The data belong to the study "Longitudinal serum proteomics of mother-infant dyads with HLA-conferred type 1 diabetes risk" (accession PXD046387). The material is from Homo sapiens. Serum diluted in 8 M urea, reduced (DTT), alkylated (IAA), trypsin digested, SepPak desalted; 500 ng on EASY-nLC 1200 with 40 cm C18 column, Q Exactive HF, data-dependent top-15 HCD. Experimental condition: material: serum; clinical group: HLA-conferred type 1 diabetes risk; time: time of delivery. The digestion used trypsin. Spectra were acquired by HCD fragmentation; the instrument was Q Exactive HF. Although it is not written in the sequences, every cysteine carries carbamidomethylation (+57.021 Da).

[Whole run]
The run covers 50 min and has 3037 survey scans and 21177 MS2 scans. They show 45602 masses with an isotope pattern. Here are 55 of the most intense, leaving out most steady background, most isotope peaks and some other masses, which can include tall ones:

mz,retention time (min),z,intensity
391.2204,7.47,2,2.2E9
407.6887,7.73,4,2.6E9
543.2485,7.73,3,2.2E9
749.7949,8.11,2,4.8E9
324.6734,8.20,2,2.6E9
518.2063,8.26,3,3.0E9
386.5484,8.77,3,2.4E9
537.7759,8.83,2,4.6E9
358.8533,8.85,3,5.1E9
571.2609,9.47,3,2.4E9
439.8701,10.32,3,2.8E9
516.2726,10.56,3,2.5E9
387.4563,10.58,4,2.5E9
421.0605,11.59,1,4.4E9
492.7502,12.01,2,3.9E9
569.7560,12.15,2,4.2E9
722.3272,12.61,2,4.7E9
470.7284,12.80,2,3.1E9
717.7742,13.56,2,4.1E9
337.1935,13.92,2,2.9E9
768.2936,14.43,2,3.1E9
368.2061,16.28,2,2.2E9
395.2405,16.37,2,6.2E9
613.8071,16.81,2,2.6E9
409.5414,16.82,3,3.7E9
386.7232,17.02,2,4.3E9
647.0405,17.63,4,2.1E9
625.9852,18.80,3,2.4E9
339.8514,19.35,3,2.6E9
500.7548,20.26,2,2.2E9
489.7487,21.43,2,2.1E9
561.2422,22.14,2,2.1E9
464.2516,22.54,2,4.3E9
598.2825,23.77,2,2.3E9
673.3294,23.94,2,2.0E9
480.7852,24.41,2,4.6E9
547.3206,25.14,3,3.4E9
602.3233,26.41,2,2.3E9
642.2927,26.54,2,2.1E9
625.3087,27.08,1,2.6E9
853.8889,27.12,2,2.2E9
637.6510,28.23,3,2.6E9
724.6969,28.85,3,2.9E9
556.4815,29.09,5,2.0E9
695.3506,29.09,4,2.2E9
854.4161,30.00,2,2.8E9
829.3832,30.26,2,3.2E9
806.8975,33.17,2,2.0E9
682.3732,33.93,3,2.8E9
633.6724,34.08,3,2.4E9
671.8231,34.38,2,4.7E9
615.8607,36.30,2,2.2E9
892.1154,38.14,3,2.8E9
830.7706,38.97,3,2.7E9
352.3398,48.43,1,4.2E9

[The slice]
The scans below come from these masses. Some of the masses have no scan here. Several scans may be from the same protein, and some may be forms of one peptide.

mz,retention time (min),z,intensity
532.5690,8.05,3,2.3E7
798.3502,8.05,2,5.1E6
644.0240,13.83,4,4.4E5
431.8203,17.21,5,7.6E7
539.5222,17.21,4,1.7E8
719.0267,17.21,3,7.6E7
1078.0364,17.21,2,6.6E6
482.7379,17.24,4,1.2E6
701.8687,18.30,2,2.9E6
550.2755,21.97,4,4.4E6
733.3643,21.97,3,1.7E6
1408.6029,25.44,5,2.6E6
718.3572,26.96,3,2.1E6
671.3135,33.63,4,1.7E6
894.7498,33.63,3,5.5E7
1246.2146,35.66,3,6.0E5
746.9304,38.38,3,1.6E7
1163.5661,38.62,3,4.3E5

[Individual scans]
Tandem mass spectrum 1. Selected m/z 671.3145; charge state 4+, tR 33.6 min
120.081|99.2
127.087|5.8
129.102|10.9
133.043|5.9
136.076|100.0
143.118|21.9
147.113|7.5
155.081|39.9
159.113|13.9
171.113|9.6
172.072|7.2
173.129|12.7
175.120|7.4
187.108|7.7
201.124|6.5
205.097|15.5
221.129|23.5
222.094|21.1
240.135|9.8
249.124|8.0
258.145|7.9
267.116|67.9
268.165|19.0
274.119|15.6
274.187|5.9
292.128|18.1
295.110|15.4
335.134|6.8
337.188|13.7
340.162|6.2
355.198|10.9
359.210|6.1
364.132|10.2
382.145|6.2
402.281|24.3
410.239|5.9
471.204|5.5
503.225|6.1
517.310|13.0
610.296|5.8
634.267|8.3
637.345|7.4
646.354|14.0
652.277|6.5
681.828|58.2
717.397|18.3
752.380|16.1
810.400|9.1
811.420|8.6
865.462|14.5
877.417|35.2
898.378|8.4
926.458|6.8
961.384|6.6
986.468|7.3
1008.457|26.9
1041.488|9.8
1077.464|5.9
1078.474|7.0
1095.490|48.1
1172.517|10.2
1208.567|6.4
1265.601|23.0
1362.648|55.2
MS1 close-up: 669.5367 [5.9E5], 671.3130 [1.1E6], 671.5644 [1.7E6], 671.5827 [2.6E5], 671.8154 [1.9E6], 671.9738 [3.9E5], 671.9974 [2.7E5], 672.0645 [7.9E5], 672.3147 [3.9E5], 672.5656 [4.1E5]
Peak annotations: 120.081 [immonium F]; 127.087 [int. PG-CO]; 129.102 [y1-H2O]; 133.043 [immonium C(cam)]; 136.076 [immonium Y]; 143.118 [int. GL-CO]; 147.113 [y1]; 155.081 [int. PG]; 159.113 [int. SV-CO]; 171.113 [int. GL]; 172.072 [int. NG]; 173.129 [int. SL-CO]; 187.108 [int. SV]; 201.124 [int. SL]; 205.097 [int. FG]; 221.129 [int. TF-CO]; 240.135 [int. GSL-H2O]; 249.124 [int. TF]; 258.145 [int. GSL]; 267.116 [a2]; 268.165 [int. LPG]; 274.119 [int. FGS-H2O]; 292.128 [int. FGS]; 295.110 [b2]; 335.134 [int. NGY]; 355.198 [int. GSLP]; 364.132 [b3-H2O]; 382.145 [b3]; 402.281 [y3]; 517.310 [y4]; 634.267 [b6-H2O]; 646.354 [y5]; 652.277 [b6]; 681.828 [y12++]; 717.397 [y6]; 810.400 [y15++]; 877.417 [y7]; 898.378 [b8-H2O]; 1008.457 [y8]; 1078.474 [y9-NH3]; 1095.490 [y9]; 1208.567 [y10]; 1265.601 [y11]; 1362.648 [y12]
Leading candidate: MYSVNGYTFGSLPGLSMCAEDRVK
Conf.: near certain, 99%

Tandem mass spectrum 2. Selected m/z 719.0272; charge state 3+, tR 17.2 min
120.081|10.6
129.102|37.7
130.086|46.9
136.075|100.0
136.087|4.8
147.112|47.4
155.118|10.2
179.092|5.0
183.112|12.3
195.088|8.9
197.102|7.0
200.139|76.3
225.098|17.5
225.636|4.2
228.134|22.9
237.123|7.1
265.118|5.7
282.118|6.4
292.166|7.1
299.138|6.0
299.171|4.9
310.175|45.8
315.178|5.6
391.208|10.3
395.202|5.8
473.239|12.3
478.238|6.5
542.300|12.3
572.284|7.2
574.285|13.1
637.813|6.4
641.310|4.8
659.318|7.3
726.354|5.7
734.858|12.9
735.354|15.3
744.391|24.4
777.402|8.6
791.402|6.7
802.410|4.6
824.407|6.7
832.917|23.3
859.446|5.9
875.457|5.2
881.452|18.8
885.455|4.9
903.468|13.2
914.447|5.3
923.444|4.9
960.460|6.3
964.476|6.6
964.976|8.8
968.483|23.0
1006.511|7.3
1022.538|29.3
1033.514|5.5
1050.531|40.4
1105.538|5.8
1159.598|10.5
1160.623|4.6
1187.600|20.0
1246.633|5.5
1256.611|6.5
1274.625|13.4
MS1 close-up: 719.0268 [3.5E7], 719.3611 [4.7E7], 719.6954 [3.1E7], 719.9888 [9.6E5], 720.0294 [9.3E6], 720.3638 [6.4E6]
Peak annotations: 120.081 [immonium F]; 129.102 [y1-H2O]; 130.086 [y1-NH3]; 136.075 [immonium Y]; 147.112 [y1]; 195.088 [int. HG]; 197.102 [int. HS-CO]; 200.139 [a2]; 225.098 [int. HS]; 228.134 [b2]; 237.123 [y3++]; 265.118 [int. YT]; 282.118 [int. SHG]; 292.166 [y2-H2O]; 299.171 [b3]; 310.175 [y2]; 315.178 [int. ASR]; 395.202 [int. SHGI]; 473.239 [y3]; 542.300 [b5]; 574.285 [y4]; 637.813 [b11++]; 734.858 [b13++]; 735.354 [b13++ isotope]; 744.391 [y6]; 791.402 [b14++]; 802.410 [b7]; 832.917 [b15-H2O++]; 881.452 [y7]; 903.468 [b8]; 914.447 [b16-H2O++]; 923.444 [b16++]; 964.476 [y16++]; 964.976 [y16++ isotope]; 968.483 [y8]; 1022.538 [a9]; 1033.514 [b9-NH3]; 1050.531 [b9]; 1105.538 [y9]; 1159.598 [a10]; 1187.600 [b10]; 1246.633 [a11]; 1256.611 [b11-H2O]; 1274.625 [b11]
Leading candidate: NLASRPYTFHSHGITYYK
Conf.: near certain, 99%

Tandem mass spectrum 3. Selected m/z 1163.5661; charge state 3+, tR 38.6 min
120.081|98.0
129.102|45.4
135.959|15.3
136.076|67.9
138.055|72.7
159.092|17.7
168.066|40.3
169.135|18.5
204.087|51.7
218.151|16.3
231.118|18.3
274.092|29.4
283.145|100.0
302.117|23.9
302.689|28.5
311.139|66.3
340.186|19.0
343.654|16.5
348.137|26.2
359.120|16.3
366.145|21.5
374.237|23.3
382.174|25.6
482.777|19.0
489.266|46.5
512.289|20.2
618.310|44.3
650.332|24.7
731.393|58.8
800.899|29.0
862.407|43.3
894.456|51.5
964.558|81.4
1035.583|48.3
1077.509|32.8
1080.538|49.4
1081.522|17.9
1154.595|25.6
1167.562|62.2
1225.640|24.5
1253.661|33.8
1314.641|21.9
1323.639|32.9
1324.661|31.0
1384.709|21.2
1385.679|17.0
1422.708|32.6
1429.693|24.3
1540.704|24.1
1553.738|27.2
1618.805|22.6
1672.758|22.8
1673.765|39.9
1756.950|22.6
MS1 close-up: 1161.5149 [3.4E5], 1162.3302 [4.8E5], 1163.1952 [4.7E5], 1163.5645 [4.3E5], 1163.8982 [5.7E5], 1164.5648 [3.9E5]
Peak annotations: 120.081 [immonium F]; 129.102 [y1-H2O]; 136.076 [immonium Y]; 159.092 [immonium W]; 359.120 [int. DEN]; 374.237 [y3]; 489.266 [y4]; 618.310 [y5]; 731.393 [y6]; 800.899 [b13-H2O++]; 894.456 [y7]; 1080.538 [y8]; 1154.595 [b9]; 1167.562 [y9]; 1253.661 [b10]; 1314.641 [y10]; 1384.709 [b11]; 1540.704 [y12-NH3]; 1618.805 [b13]; 1672.758 [y13]; 1673.765 [y13 isotope]
Leading candidate: EKHIDREFVVMFSVVDENFSWYLEDNIK
Conf.: very likely, 90%

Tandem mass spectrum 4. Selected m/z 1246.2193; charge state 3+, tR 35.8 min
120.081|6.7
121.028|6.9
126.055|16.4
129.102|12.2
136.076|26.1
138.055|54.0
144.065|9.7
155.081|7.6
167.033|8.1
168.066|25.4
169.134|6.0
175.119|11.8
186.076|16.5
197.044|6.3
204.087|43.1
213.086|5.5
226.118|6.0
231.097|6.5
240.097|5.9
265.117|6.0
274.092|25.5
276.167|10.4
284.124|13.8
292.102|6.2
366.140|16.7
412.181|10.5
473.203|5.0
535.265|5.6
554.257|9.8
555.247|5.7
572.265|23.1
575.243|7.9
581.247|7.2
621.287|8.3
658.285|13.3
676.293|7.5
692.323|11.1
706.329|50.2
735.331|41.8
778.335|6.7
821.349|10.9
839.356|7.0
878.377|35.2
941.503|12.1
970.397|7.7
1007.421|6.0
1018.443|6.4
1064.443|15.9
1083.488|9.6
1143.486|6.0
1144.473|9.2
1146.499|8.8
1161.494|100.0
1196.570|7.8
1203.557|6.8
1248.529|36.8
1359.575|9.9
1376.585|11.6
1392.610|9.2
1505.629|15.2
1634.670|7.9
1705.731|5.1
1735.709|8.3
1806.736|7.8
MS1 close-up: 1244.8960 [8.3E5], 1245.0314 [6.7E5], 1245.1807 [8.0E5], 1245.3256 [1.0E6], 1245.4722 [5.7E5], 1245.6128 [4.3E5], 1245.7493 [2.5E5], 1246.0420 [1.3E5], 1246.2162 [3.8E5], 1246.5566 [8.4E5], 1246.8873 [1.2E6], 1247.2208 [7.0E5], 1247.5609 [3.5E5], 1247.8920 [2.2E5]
Peak annotations: 136.076 [immonium Y]; 155.081 [int. PG]; 175.119 [y1]; 213.086 [int. TE-H2O]; 231.097 [int. TE]; 265.117 [int. YT]; 276.167 [y2]; 284.124 [int. PGE]; 412.181 [int. PGEQ]; 473.203 [b4]; 535.265 [y4]; 554.257 [b5-H2O]; 555.247 [b5-NH3]; 572.265 [b5]; 575.243 [int. PGEQY]; 581.247 [y11++]; 676.293 [int. PGEQYT]; 706.329 [y6]; 735.331 [b6]; 778.335 [b13-H2O++]; 821.349 [y7]; 878.377 [y8]; 1007.421 [y9]; 1018.443 [b9]; 1064.443 [y10]; 1143.486 [y11-H2O]; 1144.473 [y11-NH3]; 1146.499 [b10]; 1161.494 [y11]; 1248.529 [y12]; 1376.585 [y13]; 1392.610 [b12-H2O]; 1505.629 [y14]; 1634.670 [y15]; 1735.709 [y16]; 1806.736 [y17]
Leading candidate: (carb)-ADDKVYPGEQYTYMLLATEEQSPGEGDGNCVTR
Conf.: likely, 80%
Alternatives: ADDK(carb)VYPGEQYTYMLLATEEQSPGEGDGNCVTR (long shot, 10%)
Localization is not certain.

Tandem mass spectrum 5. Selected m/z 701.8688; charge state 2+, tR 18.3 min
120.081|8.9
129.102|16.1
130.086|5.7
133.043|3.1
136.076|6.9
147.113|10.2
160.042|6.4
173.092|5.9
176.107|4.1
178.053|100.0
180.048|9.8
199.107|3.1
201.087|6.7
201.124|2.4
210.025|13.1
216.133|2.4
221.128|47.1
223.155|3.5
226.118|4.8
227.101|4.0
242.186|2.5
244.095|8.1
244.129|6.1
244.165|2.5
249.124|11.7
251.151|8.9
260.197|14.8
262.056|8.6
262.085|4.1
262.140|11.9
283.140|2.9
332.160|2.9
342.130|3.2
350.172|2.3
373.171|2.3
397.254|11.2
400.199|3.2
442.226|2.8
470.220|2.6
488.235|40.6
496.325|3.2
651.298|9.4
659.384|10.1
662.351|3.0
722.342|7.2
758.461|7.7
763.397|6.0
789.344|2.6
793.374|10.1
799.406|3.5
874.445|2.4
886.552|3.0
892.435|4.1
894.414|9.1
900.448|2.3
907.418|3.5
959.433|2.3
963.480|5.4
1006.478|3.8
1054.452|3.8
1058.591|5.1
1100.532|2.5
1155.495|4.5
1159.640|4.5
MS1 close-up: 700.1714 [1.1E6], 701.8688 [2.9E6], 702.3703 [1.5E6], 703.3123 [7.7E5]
Peak annotations: 129.102 [y1-H2O]; 130.086 [y1-NH3]; 136.076 [immonium Y]; 147.113 [y1]; 242.186 [y2-H2O]; 244.095 [b2]; 260.197 [y2]; 397.254 [y3]; 496.325 [y4]; 659.384 [y5]; 758.461 [y6]; 886.552 [y7]; 907.418 [b8]; 1006.478 [b9]; 1058.591 [y9]; 1159.640 [y10]
Leading candidate: (carb)-AETGDKVYVHLK
Conf.: very likely, 90%

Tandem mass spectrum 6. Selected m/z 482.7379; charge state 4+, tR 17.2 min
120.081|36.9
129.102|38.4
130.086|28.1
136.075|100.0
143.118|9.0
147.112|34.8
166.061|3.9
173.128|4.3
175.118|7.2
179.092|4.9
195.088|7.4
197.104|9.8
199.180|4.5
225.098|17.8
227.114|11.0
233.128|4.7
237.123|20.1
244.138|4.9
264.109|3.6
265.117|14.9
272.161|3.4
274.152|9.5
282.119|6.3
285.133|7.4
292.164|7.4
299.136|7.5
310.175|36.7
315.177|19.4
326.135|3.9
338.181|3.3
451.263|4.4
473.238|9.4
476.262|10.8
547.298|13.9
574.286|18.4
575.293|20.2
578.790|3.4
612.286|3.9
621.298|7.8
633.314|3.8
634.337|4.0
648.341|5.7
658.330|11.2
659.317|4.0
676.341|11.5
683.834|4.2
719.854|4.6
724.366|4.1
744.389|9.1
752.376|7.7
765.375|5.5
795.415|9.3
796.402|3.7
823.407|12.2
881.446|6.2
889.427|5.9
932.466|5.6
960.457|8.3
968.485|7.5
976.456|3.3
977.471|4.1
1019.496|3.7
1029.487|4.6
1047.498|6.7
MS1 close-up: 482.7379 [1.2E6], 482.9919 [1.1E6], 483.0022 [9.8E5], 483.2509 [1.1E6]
Compared with scan 2, the neutral mass is about 227.14 Da lighter. Recurring here: that scan's y1, y2, y3, y3++, y4, y6, y7 and y8. Moved by the same mass, divided by the ion's charge: scan 2's b8 to 676.341 (b6 here), b9 to 823.407 (b7 here), b11 to 1047.498 (b9 here), b13++ to 621.298 (b11++ here).
Peak annotations: 120.081 [immonium F]; 129.102 [y1-H2O]; 130.086 [y1-NH3]; 136.075 [immonium Y]; 147.112 [y1]; 195.088 [int. HG]; 197.104 [int. HS-CO]; 225.098 [int. HS]; 237.123 [y3++]; 244.138 [int. SR]; 264.109 [int. SHG-H2O]; 265.117 [int. YT]; 272.161 [int. GIT]; 282.119 [int. SHG]; 285.133 [int. FH]; 292.164 [y2-H2O]; 310.175 [y2]; 315.177 [b3]; 473.238 [y3]; 547.298 [a5]; 574.286 [y4]; 575.293 [b5]; 612.286 [b11-H2O++]; 621.298 [b11++]; 648.341 [a6]; 658.330 [b6-H2O]; 659.317 [b6-NH3]; 676.341 [b6]; 744.389 [y6]; 795.415 [a7]; 823.407 [b7]; 881.446 [y7]; 968.485 [y8]; 1019.496 [a9]; 1029.487 [b9-H2O]; 1047.498 [b9]
Leading candidate: ASRPYTFHSHGITYYK
Conf.: very likely, 90%

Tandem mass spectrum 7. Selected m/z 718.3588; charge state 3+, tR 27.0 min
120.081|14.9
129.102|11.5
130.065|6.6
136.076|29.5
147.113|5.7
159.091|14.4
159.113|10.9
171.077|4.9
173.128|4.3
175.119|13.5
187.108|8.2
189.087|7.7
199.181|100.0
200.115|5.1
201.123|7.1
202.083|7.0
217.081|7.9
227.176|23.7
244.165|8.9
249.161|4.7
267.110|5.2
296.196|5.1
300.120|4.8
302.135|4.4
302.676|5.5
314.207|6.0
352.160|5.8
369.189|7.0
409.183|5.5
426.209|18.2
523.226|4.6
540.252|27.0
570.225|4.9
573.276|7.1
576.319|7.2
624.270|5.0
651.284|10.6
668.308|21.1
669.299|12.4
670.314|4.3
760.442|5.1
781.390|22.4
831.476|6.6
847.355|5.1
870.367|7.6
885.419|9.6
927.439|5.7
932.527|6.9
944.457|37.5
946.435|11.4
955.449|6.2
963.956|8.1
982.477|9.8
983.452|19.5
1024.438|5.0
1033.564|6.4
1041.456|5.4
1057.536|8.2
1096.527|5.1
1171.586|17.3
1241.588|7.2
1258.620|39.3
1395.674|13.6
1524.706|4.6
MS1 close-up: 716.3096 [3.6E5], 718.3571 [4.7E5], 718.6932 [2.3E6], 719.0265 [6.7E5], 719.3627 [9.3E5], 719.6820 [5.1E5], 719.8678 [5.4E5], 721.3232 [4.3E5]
Peak annotations: 136.076 [immonium Y]; 159.113 [int. SV-CO]; 173.128 [int. IS-CO]; 175.119 [y1]; 187.108 [int. SV]; 189.087 [int. DT-CO]; 199.181 [a2]; 201.123 [int. IS]; 202.083 [int. SN]; 217.081 [int. DT]; 227.176 [b2]; 267.110 [int. EH]; 296.196 [b3-H2O]; 302.135 [int. SVD]; 314.207 [b3]; 352.160 [y3-NH3]; 369.189 [y3]; 409.183 [y4-NH3]; 426.209 [y4]; 523.226 [y5-NH3]; 540.252 [y5]; 651.284 [y6-NH3]; 668.308 [y6]; 781.390 [y7]; 927.439 [y8-NH3]; 944.457 [y8]; 963.956 [y17++]; 982.477 [b9]; 1057.536 [y9]; 1096.527 [b10]; 1171.586 [y10]; 1241.588 [y11-NH3]; 1258.620 [y11]; 1395.674 [y12]; 1524.706 [y13]
Leading candidate: LISVDTEHSNIYLQNGPD(-h2o)R
Conf.: very likely, 90%

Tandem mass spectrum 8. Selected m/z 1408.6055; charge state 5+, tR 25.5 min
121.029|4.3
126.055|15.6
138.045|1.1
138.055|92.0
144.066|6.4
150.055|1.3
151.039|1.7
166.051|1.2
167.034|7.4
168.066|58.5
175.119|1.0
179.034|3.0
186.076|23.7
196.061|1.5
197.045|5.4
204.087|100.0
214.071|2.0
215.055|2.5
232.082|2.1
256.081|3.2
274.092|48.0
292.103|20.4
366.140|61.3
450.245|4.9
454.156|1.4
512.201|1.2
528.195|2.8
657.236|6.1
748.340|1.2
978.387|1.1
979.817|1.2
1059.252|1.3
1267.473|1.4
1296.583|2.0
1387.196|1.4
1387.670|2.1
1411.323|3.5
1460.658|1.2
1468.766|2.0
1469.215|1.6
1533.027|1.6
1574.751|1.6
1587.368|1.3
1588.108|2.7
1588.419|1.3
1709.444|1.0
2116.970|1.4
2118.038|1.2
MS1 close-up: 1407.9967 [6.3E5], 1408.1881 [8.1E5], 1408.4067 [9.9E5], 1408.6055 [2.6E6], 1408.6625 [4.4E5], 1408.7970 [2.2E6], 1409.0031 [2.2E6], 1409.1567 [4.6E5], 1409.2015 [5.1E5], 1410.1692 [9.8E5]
Peak annotations: none
Leading candidate: no reliable match

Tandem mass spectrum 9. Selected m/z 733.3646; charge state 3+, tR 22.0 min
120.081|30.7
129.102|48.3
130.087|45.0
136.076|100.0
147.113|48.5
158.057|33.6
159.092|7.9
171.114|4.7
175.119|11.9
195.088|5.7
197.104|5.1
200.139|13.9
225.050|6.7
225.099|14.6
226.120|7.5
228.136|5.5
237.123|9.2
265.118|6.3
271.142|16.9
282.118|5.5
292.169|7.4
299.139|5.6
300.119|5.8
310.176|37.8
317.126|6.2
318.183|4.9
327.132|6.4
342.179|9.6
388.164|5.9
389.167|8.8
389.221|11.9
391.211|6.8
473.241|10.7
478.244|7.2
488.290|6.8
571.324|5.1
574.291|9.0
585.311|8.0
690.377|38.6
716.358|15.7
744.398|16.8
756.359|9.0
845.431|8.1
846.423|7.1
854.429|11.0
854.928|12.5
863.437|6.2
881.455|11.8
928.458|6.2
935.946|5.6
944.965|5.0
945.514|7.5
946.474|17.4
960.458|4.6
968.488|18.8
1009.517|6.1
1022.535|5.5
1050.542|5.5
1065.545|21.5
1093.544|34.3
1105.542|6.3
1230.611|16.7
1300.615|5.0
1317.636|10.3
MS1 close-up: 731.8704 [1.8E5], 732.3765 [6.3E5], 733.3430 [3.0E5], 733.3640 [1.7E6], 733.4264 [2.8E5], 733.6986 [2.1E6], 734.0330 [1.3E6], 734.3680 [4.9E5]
Against scan 2, the neutral mass is about 43.01 Da heavier. Recurring here: scan 2's y2, y3, y3++, y4, y6, y7, y8 and y9. Shifted by that mass: scan 2's b2 to 271.142, b3 to 342.179, b5 to 585.311, b7 to 845.431, b8 to 946.474.
Peak annotations: 120.081 [immonium F]; 129.102 [y1-H2O]; 130.087 [y1-NH3]; 136.076 [immonium Y]; 147.113 [y1]; 158.057 [b1]; 171.114 [int. GI]; 195.088 [int. HG]; 197.104 [int. HS-CO]; 225.099 [int. HS]; 237.123 [y3++]; 265.118 [int. YT]; 271.142 [b2]; 310.176 [y2]; 342.179 [b3]; 473.241 [y3]; 574.291 [y4]; 585.311 [b5]; 744.398 [y6]; 756.359 [b13++]; 845.431 [b7]; 854.429 [b15-H2O++]; 854.928 [b15-NH3++]; 863.437 [b15++]; 881.455 [y7]; 928.458 [b8-H2O]; 935.946 [b16-H2O++]; 944.965 [b16++]; 946.474 [b8]; 968.488 [y8]; 1065.545 [a9]; 1093.544 [b9]; 1105.542 [y9]; 1230.611 [b10]; 1300.615 [b11-NH3]; 1317.636 [b11]
Leading candidate: (carb)-NLASRPYTFHSHGITYYK
Conf.: very likely, 90%

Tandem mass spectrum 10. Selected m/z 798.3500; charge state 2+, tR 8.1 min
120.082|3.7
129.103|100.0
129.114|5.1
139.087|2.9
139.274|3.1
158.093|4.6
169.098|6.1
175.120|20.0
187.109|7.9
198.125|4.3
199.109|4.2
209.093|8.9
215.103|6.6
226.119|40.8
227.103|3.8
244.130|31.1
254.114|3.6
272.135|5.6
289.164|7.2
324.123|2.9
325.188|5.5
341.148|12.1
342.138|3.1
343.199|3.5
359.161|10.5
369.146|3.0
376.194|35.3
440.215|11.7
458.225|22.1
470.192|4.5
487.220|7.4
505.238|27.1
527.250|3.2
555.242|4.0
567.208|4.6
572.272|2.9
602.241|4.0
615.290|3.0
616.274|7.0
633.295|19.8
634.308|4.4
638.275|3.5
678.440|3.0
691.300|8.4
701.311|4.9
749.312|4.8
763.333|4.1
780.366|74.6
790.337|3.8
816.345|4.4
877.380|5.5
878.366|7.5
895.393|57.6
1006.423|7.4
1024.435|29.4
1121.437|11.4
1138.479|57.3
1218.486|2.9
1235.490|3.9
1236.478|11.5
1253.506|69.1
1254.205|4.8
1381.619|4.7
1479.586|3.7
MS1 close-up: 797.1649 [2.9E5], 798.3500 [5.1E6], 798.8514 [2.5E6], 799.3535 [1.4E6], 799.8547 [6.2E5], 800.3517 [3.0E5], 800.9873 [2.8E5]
Peak annotations: 120.082 [immonium F]; 129.114 [immonium R]; 158.093 [y1-NH3]; 175.120 [y1]; 187.109 [a2]; 215.103 [b2]; 244.130 [int. DK]; 272.135 [y2-NH3]; 289.164 [y2]; 325.188 [b3-H2O]; 343.199 [b3]; 376.194 [y3]; 440.215 [b4-H2O]; 458.225 [b4]; 505.238 [y4]; 555.242 [b5-NH3]; 572.272 [b5]; 602.241 [b10-NH3++]; 615.290 [y5-H2O]; 616.274 [y5-NH3]; 633.295 [y5]; 691.300 [y11++]; 701.311 [b6]; 763.333 [y6-NH3]; 780.366 [y6]; 816.345 [b7]; 877.380 [y7-H2O]; 878.366 [y7-NH3]; 895.393 [y7]; 1006.423 [y8-H2O]; 1024.435 [y8]; 1138.479 [y9]; 1235.490 [y10-H2O]; 1236.478 [y10-NH3]; 1253.506 [y10]
Leading candidate: VDKDNEDFQESNR
Conf.: near certain, 99%

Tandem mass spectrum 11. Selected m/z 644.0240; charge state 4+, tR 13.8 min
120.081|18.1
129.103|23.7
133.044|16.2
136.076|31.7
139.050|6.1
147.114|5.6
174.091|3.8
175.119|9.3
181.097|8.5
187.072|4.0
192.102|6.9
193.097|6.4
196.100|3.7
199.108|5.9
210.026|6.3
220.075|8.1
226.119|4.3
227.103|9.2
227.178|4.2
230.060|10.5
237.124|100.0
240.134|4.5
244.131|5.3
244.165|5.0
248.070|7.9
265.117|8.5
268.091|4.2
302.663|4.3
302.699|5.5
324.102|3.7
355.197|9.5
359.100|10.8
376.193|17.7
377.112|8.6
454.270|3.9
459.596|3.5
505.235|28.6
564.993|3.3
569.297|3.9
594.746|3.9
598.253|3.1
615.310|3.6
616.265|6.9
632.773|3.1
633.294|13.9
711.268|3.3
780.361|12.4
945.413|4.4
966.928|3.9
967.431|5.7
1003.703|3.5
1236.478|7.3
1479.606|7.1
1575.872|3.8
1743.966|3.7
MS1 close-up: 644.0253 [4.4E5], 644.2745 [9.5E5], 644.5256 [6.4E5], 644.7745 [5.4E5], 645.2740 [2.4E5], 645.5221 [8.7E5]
Peak annotations: 120.081 [immonium F]; 133.044 [immonium C(cam)]; 136.076 [immonium Y]; 175.119 [y1]; 199.108 [int. EP-CO]; 220.075 [int. CS-CO]; 227.103 [int. EP]; 230.060 [int. CS-H2O]; 237.124 [a2]; 248.070 [int. CS]; 265.117 [b2]; 324.102 [int. YC]; 355.197 [int. PEK]; 359.100 [int. CSE-H2O]; 376.193 [y3]; 377.112 [int. CSE]; 505.235 [y4]; 616.265 [y5-NH3]; 633.294 [y5]; 780.361 [y6]; 966.928 [y16++]; 967.431 [y16++ isotope]; 1236.478 [y10]; 1479.606 [y12]
Leading candidate: TYCSEPEKVDKDN(-nh3)EDFQESNR
Conf.: long shot, 35%
Alternatives: other (likely, 65%)

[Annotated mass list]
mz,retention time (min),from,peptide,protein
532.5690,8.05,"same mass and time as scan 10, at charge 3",VDKDNEDFQESNR,CP
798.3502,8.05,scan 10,VDKDNEDFQESNR,CP
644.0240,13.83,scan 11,TYCSEPEKVDKDN(-nh3)EDFQESNR (only a guess),"CP, if the peptide is right"
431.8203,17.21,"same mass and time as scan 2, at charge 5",NLASRPYTFHSHGITYYK,CP
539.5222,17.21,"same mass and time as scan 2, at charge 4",NLASRPYTFHSHGITYYK,CP
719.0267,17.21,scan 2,NLASRPYTFHSHGITYYK,CP
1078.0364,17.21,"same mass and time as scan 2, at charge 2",NLASRPYTFHSHGITYYK,CP
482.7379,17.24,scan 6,ASRPYTFHSHGITYYK,CP
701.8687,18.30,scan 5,(carb)-AETGDKVYVHLK,CP
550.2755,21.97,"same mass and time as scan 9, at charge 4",(carb)-NLASRPYTFHSHGITYYK,CP
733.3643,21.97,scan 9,(carb)-NLASRPYTFHSHGITYYK,CP
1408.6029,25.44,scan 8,unassigned,-
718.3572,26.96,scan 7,LISVDTEHSNIYLQNGPD(-h2o)R,CP
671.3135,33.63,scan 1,MYSVNGYTFGSLPGLSMCAEDRVK,CP
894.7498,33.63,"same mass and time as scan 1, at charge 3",MYSVNGYTFGSLPGLSMCAEDRVK,CP
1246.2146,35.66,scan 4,(carb)-ADDKVYPGEQYTYMLLATEEQSPGEGDGNCVTR (site uncertain),CP
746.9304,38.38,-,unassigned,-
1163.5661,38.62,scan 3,EKHIDREFVVMFSVVDENFSWYLEDNIK,CP

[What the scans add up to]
- Scans 1, 2, 3, 4, 5, 6, 7, 9 and 10: 8 peptides of Ceruloplasmin (CP, P00450). These scans cover residues 44-62, 99-128, 145-177, 210-237 and 246-282 of its 1065 residues. Scan 11 may belong here too.